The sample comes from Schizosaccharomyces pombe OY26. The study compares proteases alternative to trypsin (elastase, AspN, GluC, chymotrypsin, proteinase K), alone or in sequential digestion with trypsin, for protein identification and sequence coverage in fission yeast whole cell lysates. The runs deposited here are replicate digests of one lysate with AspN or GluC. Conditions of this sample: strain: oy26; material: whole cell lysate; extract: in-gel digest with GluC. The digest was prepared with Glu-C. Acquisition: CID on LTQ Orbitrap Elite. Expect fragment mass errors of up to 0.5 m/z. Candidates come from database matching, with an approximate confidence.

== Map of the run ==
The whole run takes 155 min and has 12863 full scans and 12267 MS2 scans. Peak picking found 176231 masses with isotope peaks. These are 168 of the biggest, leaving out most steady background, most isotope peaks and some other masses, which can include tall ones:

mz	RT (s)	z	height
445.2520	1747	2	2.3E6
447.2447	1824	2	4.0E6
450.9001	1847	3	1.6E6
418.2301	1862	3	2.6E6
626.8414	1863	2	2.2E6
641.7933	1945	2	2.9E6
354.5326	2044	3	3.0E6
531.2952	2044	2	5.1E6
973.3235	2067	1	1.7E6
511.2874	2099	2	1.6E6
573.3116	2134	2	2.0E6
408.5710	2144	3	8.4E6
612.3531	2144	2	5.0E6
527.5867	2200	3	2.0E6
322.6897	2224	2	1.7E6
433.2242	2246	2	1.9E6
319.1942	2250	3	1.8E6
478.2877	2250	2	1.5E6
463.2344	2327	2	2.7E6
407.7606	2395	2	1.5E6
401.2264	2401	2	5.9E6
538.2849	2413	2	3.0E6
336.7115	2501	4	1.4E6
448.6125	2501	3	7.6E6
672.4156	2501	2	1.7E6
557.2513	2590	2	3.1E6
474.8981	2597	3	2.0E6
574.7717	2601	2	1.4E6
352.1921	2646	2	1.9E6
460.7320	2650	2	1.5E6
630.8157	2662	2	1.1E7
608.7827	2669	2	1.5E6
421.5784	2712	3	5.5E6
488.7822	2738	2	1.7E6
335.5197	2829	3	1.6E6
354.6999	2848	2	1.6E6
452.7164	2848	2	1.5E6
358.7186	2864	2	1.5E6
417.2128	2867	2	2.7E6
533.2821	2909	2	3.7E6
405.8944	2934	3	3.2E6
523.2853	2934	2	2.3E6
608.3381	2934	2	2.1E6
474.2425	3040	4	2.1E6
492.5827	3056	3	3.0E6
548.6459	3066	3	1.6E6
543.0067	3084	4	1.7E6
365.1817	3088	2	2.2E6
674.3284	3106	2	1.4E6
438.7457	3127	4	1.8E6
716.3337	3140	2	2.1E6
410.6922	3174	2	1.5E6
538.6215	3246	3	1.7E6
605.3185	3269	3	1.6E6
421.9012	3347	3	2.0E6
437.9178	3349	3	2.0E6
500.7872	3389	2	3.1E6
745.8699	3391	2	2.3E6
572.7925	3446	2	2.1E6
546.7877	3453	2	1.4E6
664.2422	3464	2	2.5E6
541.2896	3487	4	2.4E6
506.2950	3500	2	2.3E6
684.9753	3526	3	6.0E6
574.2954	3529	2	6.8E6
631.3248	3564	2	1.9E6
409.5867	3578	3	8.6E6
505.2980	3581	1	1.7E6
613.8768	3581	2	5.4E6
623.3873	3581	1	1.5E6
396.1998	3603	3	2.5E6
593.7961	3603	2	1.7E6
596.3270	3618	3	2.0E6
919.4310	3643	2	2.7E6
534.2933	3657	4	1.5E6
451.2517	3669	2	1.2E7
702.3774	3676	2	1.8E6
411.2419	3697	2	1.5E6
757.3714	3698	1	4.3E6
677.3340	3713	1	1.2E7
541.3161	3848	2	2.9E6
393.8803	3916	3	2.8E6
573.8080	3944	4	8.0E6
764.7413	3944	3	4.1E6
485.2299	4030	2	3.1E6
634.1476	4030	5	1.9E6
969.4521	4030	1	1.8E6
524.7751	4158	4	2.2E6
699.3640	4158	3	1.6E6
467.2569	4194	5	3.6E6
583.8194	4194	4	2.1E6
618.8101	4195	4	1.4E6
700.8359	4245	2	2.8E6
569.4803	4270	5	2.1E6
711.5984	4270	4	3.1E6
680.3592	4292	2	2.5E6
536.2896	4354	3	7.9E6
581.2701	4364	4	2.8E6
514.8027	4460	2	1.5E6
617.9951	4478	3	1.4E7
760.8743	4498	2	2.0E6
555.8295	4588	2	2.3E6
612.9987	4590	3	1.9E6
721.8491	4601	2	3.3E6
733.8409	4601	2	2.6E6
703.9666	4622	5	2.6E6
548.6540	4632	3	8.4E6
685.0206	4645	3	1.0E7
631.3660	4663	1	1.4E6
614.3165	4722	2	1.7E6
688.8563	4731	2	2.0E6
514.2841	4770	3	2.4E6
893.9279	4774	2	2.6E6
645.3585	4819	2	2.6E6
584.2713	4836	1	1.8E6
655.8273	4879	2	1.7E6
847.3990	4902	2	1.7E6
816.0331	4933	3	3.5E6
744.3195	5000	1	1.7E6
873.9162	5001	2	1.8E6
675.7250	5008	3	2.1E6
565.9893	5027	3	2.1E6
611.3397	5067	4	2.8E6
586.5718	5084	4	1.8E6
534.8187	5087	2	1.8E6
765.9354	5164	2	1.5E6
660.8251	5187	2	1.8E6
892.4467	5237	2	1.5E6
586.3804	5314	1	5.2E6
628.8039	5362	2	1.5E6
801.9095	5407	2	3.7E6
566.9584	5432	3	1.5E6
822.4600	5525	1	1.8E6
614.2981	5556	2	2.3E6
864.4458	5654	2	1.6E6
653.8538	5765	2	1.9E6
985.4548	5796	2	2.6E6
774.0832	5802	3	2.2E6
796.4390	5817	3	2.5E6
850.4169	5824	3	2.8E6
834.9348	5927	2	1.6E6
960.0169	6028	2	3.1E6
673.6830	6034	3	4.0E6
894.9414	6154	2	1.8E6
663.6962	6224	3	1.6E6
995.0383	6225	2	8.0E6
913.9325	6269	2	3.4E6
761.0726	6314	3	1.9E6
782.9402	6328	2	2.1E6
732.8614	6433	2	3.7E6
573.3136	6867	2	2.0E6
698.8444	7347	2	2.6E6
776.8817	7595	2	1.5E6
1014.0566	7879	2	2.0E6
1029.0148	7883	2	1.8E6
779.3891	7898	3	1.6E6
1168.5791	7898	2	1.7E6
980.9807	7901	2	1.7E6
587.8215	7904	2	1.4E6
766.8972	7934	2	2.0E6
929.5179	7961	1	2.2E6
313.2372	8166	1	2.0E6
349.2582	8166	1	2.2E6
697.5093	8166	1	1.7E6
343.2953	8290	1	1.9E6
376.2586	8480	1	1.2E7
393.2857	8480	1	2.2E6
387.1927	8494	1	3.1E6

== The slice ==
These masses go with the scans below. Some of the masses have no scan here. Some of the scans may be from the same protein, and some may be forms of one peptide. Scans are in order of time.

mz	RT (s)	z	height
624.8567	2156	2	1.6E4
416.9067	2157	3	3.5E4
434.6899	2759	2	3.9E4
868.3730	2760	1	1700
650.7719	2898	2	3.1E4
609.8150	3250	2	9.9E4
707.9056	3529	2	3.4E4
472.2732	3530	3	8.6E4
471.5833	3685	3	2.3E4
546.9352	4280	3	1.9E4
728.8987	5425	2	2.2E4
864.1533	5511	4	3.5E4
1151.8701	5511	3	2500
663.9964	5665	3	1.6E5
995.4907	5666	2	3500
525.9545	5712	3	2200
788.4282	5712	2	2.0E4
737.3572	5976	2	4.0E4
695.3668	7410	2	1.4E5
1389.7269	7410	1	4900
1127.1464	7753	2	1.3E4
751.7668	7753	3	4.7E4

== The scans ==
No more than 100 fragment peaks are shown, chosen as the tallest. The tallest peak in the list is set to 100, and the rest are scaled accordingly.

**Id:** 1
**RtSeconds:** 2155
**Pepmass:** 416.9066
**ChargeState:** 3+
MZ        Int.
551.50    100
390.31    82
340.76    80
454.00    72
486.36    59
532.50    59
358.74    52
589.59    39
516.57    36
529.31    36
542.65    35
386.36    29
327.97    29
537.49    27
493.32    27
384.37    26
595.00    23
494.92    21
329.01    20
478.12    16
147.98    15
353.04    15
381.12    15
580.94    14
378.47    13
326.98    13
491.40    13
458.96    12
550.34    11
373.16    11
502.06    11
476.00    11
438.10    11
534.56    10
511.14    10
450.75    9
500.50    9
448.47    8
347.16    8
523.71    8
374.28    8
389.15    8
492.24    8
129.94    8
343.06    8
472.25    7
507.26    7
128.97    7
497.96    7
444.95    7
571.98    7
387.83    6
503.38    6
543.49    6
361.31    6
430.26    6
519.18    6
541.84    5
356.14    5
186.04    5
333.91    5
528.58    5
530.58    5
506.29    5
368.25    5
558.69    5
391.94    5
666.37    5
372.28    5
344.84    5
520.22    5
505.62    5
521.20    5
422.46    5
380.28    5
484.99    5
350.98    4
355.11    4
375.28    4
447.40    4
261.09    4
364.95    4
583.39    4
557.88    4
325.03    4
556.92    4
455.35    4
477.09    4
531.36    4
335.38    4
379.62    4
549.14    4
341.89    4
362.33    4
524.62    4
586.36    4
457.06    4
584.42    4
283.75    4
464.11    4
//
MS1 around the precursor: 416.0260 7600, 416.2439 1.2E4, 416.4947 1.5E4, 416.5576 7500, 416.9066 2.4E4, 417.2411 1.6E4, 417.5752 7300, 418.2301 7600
Peaks accounted for: b9++ at 551.50; y8++ at 532.50; y9++ at 589.59; b8++ at 494.92; y1 at 147.98; y7++ at 476.00; b7++ or b4-NH3 at 438.10; b2 at 186.04; y5 at 666.37; y2 at 261.09; b5 at 583.39; b4 at 455.35
Plausible peptides:
#1 ANLRKYKNIE (99%)

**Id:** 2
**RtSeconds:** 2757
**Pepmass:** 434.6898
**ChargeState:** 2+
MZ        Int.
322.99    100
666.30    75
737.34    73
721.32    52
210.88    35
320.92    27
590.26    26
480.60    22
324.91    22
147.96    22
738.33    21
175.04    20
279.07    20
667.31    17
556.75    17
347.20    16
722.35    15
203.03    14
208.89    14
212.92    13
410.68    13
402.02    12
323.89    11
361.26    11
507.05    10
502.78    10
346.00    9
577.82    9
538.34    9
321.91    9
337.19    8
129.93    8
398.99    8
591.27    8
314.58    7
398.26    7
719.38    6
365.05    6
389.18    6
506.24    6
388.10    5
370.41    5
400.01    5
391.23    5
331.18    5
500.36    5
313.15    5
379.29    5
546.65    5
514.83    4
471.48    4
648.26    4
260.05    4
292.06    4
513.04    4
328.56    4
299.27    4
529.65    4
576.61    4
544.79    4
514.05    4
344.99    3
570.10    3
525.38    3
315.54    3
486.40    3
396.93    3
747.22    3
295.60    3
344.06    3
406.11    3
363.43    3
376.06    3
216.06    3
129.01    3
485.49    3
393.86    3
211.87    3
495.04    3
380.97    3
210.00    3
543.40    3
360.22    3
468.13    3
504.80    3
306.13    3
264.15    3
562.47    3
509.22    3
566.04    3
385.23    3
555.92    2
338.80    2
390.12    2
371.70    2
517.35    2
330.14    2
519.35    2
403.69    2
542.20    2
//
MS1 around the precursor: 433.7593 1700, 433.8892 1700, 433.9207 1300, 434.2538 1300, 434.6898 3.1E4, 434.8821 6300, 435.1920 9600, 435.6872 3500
Peaks accounted for: y5 at 666.30; y6 at 737.34; b6 at 721.32; b5 at 590.26; y1 at 147.96; y6 iso1 at 738.33; a2 at 175.04; y2 at 279.07; y5 iso1 at 667.31; b6 iso1 at 722.35; b2 at 203.03; b6++ at 361.26; b5 iso1 at 591.27; b3 at 331.18; b3-H2O at 313.15; y5-H2O at 648.26
Plausible peptides:
#1 MAKVC[+57.0215]ME (90%)

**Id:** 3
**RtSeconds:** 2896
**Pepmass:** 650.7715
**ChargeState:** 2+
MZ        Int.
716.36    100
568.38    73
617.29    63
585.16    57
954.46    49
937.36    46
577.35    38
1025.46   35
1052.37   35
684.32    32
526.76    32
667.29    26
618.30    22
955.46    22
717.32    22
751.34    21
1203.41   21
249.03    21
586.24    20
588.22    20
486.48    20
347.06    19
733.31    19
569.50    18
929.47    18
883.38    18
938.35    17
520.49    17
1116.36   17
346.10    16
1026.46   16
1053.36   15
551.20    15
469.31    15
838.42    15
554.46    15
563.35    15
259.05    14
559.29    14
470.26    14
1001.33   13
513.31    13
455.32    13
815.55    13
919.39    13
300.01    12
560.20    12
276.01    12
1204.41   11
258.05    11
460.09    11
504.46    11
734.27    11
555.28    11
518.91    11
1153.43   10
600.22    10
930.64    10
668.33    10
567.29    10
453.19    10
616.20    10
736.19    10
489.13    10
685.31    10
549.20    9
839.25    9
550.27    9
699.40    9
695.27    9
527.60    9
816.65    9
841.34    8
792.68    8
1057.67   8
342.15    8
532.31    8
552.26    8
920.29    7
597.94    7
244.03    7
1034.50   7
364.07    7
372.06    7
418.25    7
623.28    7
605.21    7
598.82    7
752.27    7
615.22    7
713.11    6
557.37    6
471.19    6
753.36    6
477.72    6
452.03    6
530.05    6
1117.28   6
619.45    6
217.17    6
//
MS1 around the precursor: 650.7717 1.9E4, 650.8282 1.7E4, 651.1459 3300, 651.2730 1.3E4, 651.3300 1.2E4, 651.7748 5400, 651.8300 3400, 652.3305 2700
Peaks accounted for: b8 at 937.36; b10++ at 577.35; b9 at 1052.37; b9++ at 526.76; b6 at 751.34; y10 at 1203.41; y2 at 249.03; b5 at 588.22; b6-H2O at 733.31; b8 iso1 at 938.35; y9 at 1116.36; y3-H2O at 346.10; b9 iso1 at 1053.36; b7 at 838.42; y8 at 1001.33; b8-H2O at 919.39; b3 at 300.01; y10 iso1 at 1204.41; b4 at 460.09; b10 at 1153.43; b7 iso1 at 839.25; y6-H2O at 695.27; y7 at 841.34; y5-H2O at 532.31; b9-H2O at 1034.50; y3 at 364.07; b6 iso1 at 752.27; y6 at 713.11; y9 iso1 at 1117.28
Plausible peptides:
#1 PSDC[+57.0215]KYSVDTE (99%)

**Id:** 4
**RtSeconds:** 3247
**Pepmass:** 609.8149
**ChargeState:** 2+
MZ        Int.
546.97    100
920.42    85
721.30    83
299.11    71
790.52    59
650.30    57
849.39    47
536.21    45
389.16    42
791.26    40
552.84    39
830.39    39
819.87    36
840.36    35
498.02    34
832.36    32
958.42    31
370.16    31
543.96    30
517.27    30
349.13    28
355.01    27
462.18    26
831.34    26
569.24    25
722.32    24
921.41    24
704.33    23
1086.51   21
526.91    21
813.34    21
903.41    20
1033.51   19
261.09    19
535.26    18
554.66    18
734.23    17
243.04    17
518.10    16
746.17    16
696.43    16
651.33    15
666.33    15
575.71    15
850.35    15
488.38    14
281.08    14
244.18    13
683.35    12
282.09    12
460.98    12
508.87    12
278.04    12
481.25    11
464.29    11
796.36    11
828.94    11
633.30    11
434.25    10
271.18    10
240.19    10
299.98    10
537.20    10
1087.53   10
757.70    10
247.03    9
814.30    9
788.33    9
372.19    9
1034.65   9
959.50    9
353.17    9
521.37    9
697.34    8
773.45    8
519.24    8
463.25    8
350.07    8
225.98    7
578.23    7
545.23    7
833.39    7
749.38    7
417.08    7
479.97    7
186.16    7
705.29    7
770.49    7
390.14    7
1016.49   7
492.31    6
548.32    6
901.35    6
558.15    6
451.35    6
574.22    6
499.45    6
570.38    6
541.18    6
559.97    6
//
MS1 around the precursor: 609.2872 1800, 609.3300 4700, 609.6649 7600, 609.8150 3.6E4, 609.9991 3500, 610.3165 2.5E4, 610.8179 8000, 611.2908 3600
Peaks accounted for: y8 at 920.42; y6 at 721.30; b3 at 299.11; y5 at 650.30; y7 at 849.39; y4 at 536.21; y3 at 389.16; y10++ at 552.84; b8 at 830.39; b9 at 958.42; b4 at 370.16; y9++ at 517.27; b8 iso1 at 831.34; b6 at 569.24; y6 iso1 at 722.32; y8 iso1 at 921.41; y6-NH3 at 704.33; b10 at 1086.51; b8-NH3 at 813.34; y8-NH3 at 903.41; y9 at 1033.51; y2 at 261.09; y2-H2O at 243.04; y5 iso1 at 651.33; y7 iso1 at 850.35; b3-H2O at 281.08; b7 at 683.35; a3 at 271.18; y4 iso1 at 537.20; b8-NH3 iso1 at 814.30; y9 iso1 at 1034.65; b9 iso1 at 959.50; b4-NH3 at 353.17; b2 at 186.16; y6-NH3 iso1 at 705.29; y3 iso1 at 390.14; y9-NH3 at 1016.49; b6 iso1 at 570.38; a6 at 541.18
Plausible peptides:
#1 NALAQANFKQN (99%)

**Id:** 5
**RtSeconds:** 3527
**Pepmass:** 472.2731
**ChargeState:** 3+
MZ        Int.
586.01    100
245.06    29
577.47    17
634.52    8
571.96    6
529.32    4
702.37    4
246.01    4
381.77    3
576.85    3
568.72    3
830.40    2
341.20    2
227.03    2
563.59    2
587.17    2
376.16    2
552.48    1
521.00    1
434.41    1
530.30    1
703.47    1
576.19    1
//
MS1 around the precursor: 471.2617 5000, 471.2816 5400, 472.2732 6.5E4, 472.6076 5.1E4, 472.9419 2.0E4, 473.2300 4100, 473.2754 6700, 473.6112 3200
Peaks accounted for: b10++ at 586.01; y2 at 245.06; b11++ at 634.52; b10-H2O++ at 576.85; b3 at 341.20; y2-H2O at 227.03
Plausible peptides:
#1 KIVQKFAQNIPE (90%)

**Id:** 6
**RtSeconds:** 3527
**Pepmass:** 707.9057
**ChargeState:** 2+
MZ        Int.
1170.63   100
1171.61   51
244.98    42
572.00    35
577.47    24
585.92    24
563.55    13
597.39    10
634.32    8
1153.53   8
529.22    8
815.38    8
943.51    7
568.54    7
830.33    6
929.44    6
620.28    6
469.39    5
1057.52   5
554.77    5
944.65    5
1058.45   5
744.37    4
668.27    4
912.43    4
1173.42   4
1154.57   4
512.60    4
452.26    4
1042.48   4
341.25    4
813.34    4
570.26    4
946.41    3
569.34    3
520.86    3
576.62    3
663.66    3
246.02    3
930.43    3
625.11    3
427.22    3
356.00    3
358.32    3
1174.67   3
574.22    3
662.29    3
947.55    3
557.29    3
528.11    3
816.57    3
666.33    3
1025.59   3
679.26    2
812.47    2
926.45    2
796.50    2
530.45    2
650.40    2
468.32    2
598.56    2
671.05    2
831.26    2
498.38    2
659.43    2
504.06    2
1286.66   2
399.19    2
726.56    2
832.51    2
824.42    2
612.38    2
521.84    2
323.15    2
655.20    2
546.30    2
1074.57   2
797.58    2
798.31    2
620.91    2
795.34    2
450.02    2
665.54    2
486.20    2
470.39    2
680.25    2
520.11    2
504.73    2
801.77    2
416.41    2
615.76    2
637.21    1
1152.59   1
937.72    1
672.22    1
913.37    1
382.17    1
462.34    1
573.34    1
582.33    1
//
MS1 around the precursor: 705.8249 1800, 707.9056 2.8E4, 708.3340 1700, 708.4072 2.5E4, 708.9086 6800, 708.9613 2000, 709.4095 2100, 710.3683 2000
Same neutral mass as scan 5, at another charge and at about the same time. The peaks in common include that scan's b3, b10++, b11++ and y2.
Peaks accounted for: b10 at 1170.63; b10 iso1 at 1171.61; y2 at 244.98; b10++ at 585.92; b5 at 597.39; b11++ at 634.32; b10-NH3 at 1153.53; b7 at 815.38; b8 at 943.51; y8-NH3 at 929.44; b4 at 469.39; b9 at 1057.52; b8 iso1 at 944.65; b6 at 744.37; b10-NH3 iso1 at 1154.57; b4-NH3 at 452.26; b3 at 341.25; y8 at 946.41; y8-NH3 iso1 at 930.43; b7 iso1 at 816.57; b8-NH3 at 926.45; b5 iso1 at 598.56; y11 at 1286.66; b4 iso1 at 470.39
Plausible peptides:
#1 KIVQKFAQNIPE (99%)

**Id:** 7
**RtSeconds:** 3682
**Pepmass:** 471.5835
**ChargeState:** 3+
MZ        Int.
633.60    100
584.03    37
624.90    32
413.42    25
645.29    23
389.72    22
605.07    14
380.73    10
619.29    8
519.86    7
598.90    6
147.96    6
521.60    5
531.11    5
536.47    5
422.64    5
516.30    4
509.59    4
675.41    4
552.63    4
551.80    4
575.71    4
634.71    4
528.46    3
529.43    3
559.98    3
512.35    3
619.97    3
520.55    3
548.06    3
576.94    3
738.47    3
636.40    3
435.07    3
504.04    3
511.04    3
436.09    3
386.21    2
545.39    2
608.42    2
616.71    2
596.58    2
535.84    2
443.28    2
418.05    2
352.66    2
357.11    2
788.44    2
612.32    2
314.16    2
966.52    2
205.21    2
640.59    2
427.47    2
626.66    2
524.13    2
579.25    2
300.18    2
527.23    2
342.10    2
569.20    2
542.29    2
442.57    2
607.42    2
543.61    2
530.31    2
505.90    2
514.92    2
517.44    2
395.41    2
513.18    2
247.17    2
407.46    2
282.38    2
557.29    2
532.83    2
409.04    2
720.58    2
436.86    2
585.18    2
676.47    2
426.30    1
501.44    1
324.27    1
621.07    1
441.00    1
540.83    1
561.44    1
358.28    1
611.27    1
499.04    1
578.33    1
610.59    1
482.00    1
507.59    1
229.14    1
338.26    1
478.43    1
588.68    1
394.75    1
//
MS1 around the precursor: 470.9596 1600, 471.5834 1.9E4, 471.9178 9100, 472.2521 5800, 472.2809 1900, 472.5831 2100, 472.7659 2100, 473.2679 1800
Peaks accounted for: y11++ or b11++ at 633.60; b10++ at 584.03; b10+++ at 389.72; y10++ at 605.07; b9++ at 519.86; y1 at 147.96; b6 at 675.41; y6 at 738.47; y3-H2O at 357.11; b7 at 788.44; y8 at 966.52; b2 at 205.21; b6 iso1 at 676.47
Plausible peptides:
#1 FGNKPMILHQVE (99%)

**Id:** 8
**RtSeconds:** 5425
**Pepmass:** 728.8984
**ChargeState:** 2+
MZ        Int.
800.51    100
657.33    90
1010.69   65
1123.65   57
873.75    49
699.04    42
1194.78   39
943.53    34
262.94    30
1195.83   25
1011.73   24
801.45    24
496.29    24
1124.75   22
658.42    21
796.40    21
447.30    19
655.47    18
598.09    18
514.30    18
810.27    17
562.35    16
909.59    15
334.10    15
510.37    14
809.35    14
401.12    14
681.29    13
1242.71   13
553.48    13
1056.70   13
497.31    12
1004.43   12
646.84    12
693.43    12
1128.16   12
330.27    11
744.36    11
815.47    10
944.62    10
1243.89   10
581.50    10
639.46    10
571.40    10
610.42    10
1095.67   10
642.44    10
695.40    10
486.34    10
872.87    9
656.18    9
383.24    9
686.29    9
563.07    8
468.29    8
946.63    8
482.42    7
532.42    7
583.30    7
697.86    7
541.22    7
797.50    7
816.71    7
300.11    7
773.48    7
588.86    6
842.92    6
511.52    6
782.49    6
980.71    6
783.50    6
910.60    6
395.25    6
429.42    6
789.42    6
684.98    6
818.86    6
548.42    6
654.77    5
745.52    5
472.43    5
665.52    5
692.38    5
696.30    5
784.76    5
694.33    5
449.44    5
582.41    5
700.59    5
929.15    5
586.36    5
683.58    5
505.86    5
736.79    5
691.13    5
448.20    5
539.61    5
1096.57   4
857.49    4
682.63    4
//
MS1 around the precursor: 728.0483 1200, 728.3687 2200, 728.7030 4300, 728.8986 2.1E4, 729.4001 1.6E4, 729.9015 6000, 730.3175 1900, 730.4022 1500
Peaks accounted for: b8 at 800.51; y6 at 657.33; b10 at 1010.69; b11 at 1123.65; b12 at 1194.78; y9 at 943.53; y2 at 262.94; b12 iso1 at 1195.83; b10 iso1 at 1011.73; b8 iso1 at 801.45; b5-H2O at 496.29; b11 iso1 at 1124.75; y6 iso1 at 658.42; y4 at 447.30; b5 at 514.30; y3 at 334.10; b4 at 401.12; y12 at 1242.71; y10 at 1056.70; b3 at 330.27; y7 at 744.36; y8 at 815.47; y9 iso1 at 944.62; y12 iso1 at 1243.89; a11 at 1095.67; b6 at 642.44; b7-H2O at 695.40; a5 at 486.34; b4-H2O at 383.24; b8-H2O at 782.49; y7 iso1 at 745.52; b7-H2O iso1 at 696.30; y4 iso1 at 448.20
Plausible peptides:
#1 TLDAIKASPILADE (99%)

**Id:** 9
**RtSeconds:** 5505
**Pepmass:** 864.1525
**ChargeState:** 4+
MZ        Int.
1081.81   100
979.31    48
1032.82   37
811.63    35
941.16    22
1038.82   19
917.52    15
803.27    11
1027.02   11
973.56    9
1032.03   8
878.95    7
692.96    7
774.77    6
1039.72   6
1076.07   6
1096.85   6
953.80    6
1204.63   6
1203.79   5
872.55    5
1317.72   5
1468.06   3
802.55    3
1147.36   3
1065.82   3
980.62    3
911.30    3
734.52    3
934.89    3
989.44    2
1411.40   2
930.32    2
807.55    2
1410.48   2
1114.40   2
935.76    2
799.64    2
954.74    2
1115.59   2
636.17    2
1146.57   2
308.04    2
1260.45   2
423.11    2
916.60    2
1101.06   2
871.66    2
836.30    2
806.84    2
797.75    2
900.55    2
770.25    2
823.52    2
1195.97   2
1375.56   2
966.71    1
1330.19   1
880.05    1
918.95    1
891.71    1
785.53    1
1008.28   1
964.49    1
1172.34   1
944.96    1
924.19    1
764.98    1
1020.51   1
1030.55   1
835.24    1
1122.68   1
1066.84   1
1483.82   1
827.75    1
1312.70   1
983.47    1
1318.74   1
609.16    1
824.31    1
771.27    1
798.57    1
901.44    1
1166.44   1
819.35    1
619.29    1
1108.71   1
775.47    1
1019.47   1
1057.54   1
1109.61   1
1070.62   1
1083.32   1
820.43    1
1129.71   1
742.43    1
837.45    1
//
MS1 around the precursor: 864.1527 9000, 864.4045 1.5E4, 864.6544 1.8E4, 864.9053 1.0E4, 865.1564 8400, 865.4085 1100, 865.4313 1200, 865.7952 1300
Peaks accounted for: y17++ at 1038.82; b8-H2O at 917.52; b7-H2O at 803.27; y17+++ at 692.96; b14++ at 774.77; y20++ at 1203.79; y6 at 734.52; y24++ at 1410.48; y28+++ at 1114.40; y15+++ at 636.17; y19++ at 1146.57
Plausible peptides:
#1 IVFC[+57.0215]DADNLNTDGIYPGRYTYRDDITKEE (95%)

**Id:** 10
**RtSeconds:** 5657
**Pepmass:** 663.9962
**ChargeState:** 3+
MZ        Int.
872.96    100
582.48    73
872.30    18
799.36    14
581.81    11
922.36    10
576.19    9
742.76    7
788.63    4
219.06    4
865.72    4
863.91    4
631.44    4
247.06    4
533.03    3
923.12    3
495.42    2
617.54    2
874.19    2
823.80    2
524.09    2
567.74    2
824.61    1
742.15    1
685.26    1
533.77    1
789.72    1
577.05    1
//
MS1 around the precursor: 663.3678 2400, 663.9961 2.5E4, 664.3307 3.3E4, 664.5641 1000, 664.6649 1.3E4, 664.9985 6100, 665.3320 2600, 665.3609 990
Peaks accounted for: y15++ at 872.30; b14-NH3++ or b14-H2O++ at 799.36; b16++ at 922.36; y15-H2O+++ at 576.19; y13++ at 788.63; a2 at 219.06; b15++ at 865.72; b2 at 247.06
Plausible peptides:
#1 VFPAMVNDKQLHSFDLE (90%)

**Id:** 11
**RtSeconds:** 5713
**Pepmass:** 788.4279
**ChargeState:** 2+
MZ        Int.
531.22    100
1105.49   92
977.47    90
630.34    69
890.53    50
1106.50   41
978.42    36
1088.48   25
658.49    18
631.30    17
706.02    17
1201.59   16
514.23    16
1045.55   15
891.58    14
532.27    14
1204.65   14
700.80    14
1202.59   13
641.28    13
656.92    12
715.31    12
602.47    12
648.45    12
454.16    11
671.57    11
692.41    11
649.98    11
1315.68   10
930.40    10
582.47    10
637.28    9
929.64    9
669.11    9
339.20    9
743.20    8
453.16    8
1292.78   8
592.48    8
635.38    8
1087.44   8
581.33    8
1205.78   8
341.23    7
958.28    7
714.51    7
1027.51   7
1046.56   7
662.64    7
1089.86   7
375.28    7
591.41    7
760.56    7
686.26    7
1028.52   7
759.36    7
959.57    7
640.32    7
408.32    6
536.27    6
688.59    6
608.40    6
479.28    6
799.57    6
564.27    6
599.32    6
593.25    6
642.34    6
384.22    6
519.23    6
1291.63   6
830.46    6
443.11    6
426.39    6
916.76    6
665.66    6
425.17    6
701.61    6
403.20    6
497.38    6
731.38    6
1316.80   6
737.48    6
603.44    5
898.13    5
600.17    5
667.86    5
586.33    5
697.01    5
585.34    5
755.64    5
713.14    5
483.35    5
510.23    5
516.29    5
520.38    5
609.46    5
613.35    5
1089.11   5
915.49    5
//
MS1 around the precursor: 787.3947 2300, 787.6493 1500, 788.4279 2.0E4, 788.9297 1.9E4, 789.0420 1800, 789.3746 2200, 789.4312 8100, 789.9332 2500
Peaks accounted for: y5 at 531.22; y10 at 1105.49; y9 at 977.47; y6 at 630.34; y8 at 890.53; y10 iso1 at 1106.50; y9 iso1 at 978.42; b13++ at 658.49; y6 iso1 at 631.30; b11 at 1201.59; y5-NH3 at 514.23; b10 at 1045.55; y8 iso1 at 891.58; y5 iso1 at 532.27; y11 at 1204.65; b11 iso1 at 1202.59; b5-NH3 at 454.16; b13 at 1315.68; b5-H2O at 453.16; b6-H2O at 581.33; y11 iso1 at 1205.78; b10-H2O at 1027.51; b10 iso1 at 1046.56; y4 at 375.28; b7 at 686.26; y7-H2O at 759.36; y9-H2O at 959.57; b6 at 599.32; y12 at 1291.63; b13 iso1 at 1316.80; y6-NH3 at 613.35
Plausible peptides:
#1 LGNSVQSLFVRGGLE (99%)

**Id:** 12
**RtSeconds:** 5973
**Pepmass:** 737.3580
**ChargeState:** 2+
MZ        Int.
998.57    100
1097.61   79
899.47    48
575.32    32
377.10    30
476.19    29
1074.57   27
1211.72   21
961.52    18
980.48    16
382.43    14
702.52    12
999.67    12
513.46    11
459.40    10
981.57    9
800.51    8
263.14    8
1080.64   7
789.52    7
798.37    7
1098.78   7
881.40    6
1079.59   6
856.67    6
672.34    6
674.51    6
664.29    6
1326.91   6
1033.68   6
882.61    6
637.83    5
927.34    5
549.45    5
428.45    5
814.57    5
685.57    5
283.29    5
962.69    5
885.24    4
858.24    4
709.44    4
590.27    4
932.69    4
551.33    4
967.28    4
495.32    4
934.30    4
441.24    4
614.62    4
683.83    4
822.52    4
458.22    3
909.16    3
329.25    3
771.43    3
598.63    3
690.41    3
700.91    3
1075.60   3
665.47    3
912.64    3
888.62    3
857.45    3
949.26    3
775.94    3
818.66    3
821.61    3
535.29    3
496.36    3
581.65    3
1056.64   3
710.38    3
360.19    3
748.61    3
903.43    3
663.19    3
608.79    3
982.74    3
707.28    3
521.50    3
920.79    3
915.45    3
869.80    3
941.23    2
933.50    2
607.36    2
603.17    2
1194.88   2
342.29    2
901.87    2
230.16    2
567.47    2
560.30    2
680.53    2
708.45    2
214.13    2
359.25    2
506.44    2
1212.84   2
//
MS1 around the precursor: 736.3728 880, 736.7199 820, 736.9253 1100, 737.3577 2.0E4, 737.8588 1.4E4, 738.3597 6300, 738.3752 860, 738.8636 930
Peaks accounted for: b10 at 998.57; b11 at 1097.61; b9 at 899.47; y5 at 575.32; y3 at 377.10; y4 at 476.19; y10 at 1074.57; b12 at 1211.72; y9 at 961.52; b10-H2O at 980.48; b10 iso1 at 999.67; b5 at 513.46; b8 at 800.51; y2 at 263.14; b11-NH3 at 1080.64; b11 iso1 at 1098.78; b9-H2O at 881.40; b11-H2O at 1079.59; y6 at 674.51; b3-H2O at 283.29; y9 iso1 at 962.69; b5-H2O at 495.32; y4-H2O at 458.22; y7-H2O at 771.43; y10 iso1 at 1075.60; y10-H2O at 1056.64; y3-NH3 at 360.19; b2 at 214.13; b12 iso1 at 1212.84
Plausible peptides:
#1 NVSVLGDDVVVNDE (99%)

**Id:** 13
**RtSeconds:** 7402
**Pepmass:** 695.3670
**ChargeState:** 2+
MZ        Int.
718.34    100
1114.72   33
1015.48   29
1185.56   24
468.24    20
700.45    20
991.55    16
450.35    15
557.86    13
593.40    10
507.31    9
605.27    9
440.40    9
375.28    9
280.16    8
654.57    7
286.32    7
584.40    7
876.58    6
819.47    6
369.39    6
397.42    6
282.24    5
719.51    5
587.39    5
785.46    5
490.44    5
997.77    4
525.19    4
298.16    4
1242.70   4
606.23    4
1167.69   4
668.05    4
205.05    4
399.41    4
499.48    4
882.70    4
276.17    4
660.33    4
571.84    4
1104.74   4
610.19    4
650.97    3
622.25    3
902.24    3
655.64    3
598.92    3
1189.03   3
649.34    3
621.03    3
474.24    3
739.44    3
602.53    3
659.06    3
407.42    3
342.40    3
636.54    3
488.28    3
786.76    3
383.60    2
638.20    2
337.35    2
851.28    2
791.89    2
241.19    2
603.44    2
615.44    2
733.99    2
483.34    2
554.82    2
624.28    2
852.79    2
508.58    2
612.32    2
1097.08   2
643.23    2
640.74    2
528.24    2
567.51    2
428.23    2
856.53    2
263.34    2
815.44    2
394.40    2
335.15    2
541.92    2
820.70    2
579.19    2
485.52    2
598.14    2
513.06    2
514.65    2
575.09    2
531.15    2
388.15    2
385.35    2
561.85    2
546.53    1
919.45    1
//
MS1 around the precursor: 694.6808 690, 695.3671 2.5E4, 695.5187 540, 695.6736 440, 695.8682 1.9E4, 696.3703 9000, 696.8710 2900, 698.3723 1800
Peaks accounted for: b7 at 718.34; b11 at 1114.72; b10 at 1015.48; b12 at 1185.56; b7-H2O at 700.45; y10 at 991.55; y4 at 375.28; b3 at 286.32; y9 at 876.58; y8 at 819.47; b7 iso1 at 719.51; b13 at 1242.70; b12-H2O at 1167.69; y2 at 205.05; b4 at 399.41; y3 at 276.17; y11 at 1104.74; y5 at 488.28
Plausible peptides:
#1 TAIIDGFPSIVAGE (99%)

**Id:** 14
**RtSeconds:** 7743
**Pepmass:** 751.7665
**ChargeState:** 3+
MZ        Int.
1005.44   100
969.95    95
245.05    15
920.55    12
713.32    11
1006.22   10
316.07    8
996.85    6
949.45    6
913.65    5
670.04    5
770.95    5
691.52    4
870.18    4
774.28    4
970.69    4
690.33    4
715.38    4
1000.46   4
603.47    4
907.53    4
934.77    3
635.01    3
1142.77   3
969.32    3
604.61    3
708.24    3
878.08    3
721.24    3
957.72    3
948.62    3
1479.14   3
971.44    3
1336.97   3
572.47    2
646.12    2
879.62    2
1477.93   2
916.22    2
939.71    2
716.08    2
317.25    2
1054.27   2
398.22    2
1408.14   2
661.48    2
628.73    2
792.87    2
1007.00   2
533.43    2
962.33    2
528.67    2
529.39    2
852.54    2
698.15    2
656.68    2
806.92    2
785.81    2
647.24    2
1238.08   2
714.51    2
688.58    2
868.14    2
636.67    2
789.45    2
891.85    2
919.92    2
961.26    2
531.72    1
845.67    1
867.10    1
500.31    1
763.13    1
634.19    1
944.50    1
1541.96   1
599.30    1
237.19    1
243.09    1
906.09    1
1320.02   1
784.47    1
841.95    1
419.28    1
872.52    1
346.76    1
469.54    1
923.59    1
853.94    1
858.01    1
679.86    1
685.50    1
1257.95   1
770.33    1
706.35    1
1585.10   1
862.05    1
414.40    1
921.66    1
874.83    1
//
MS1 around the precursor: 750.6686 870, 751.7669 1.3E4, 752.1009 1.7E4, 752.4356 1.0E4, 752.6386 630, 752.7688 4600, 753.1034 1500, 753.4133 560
Peaks accounted for: b22++ at 1005.44; b21++ at 969.95; y2 at 245.05; y7 at 713.32; y3 at 316.07; b17++ at 770.95; b7 at 690.33; y7 iso1 at 714.51
Plausible peptides:
#1 ALAYLASPAVVAASAIAGKIVAPE (99%)

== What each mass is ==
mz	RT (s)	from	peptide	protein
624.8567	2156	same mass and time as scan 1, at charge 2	ANLRKYKNIE	lys2
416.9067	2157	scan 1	ANLRKYKNIE	lys2
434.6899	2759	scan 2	MAKVC[+57.0215]ME	lys2
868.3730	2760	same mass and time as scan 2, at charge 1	MAKVC[+57.0215]ME	lys2
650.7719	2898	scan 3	PSDC[+57.0215]KYSVDTE	str3
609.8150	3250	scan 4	NALAQANFKQN	str3
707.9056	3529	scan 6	KIVQKFAQNIPE	lys2
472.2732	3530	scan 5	KIVQKFAQNIPE	lys2
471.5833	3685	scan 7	FGNKPMILHQVE	mpg1
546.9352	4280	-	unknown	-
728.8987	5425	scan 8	TLDAIKASPILADE	lys2
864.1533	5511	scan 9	IVFC[+57.0215]DADNLNTDGIYPGRYTYRDDITKEE	lys2
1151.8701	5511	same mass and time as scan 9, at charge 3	IVFC[+57.0215]DADNLNTDGIYPGRYTYRDDITKEE	lys2
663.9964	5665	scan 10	VFPAMVNDKQLHSFDLE	mpg1
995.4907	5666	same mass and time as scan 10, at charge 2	VFPAMVNDKQLHSFDLE	mpg1
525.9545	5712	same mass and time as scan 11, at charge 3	LGNSVQSLFVRGGLE	lys2
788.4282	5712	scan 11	LGNSVQSLFVRGGLE	lys2
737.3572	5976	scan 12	NVSVLGDDVVVNDE	mpg1
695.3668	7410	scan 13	TAIIDGFPSIVAGE	lys2
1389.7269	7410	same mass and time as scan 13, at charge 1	TAIIDGFPSIVAGE	lys2
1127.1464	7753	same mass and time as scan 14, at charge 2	ALAYLASPAVVAASAIAGKIVAPE	lys2
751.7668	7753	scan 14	ALAYLASPAVVAASAIAGKIVAPE	lys2

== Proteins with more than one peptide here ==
- Scans 1, 2, 5, 6, 8, 9, 11, 13 and 14: 8 peptides of Homoaconitase, mitochondrial (lys2, Q9UT74). These scans cover residues 66-77, 135-144, 315-328, 471-494, 529-578 and 696-710 of its 721 residues.
- Scans 3 and 4: 2 peptides of Cystathionine beta-lyase (str3, O94350). These scans cover residues 2-12 and 380-390 of its 390 residues.
- Scans 7, 10 and 12: 3 peptides of Mannose-1-phosphate guanyltransferase (mpg1, O74484). These scans cover residues 28-39, 198-214 and 324-337 of its 363 residues.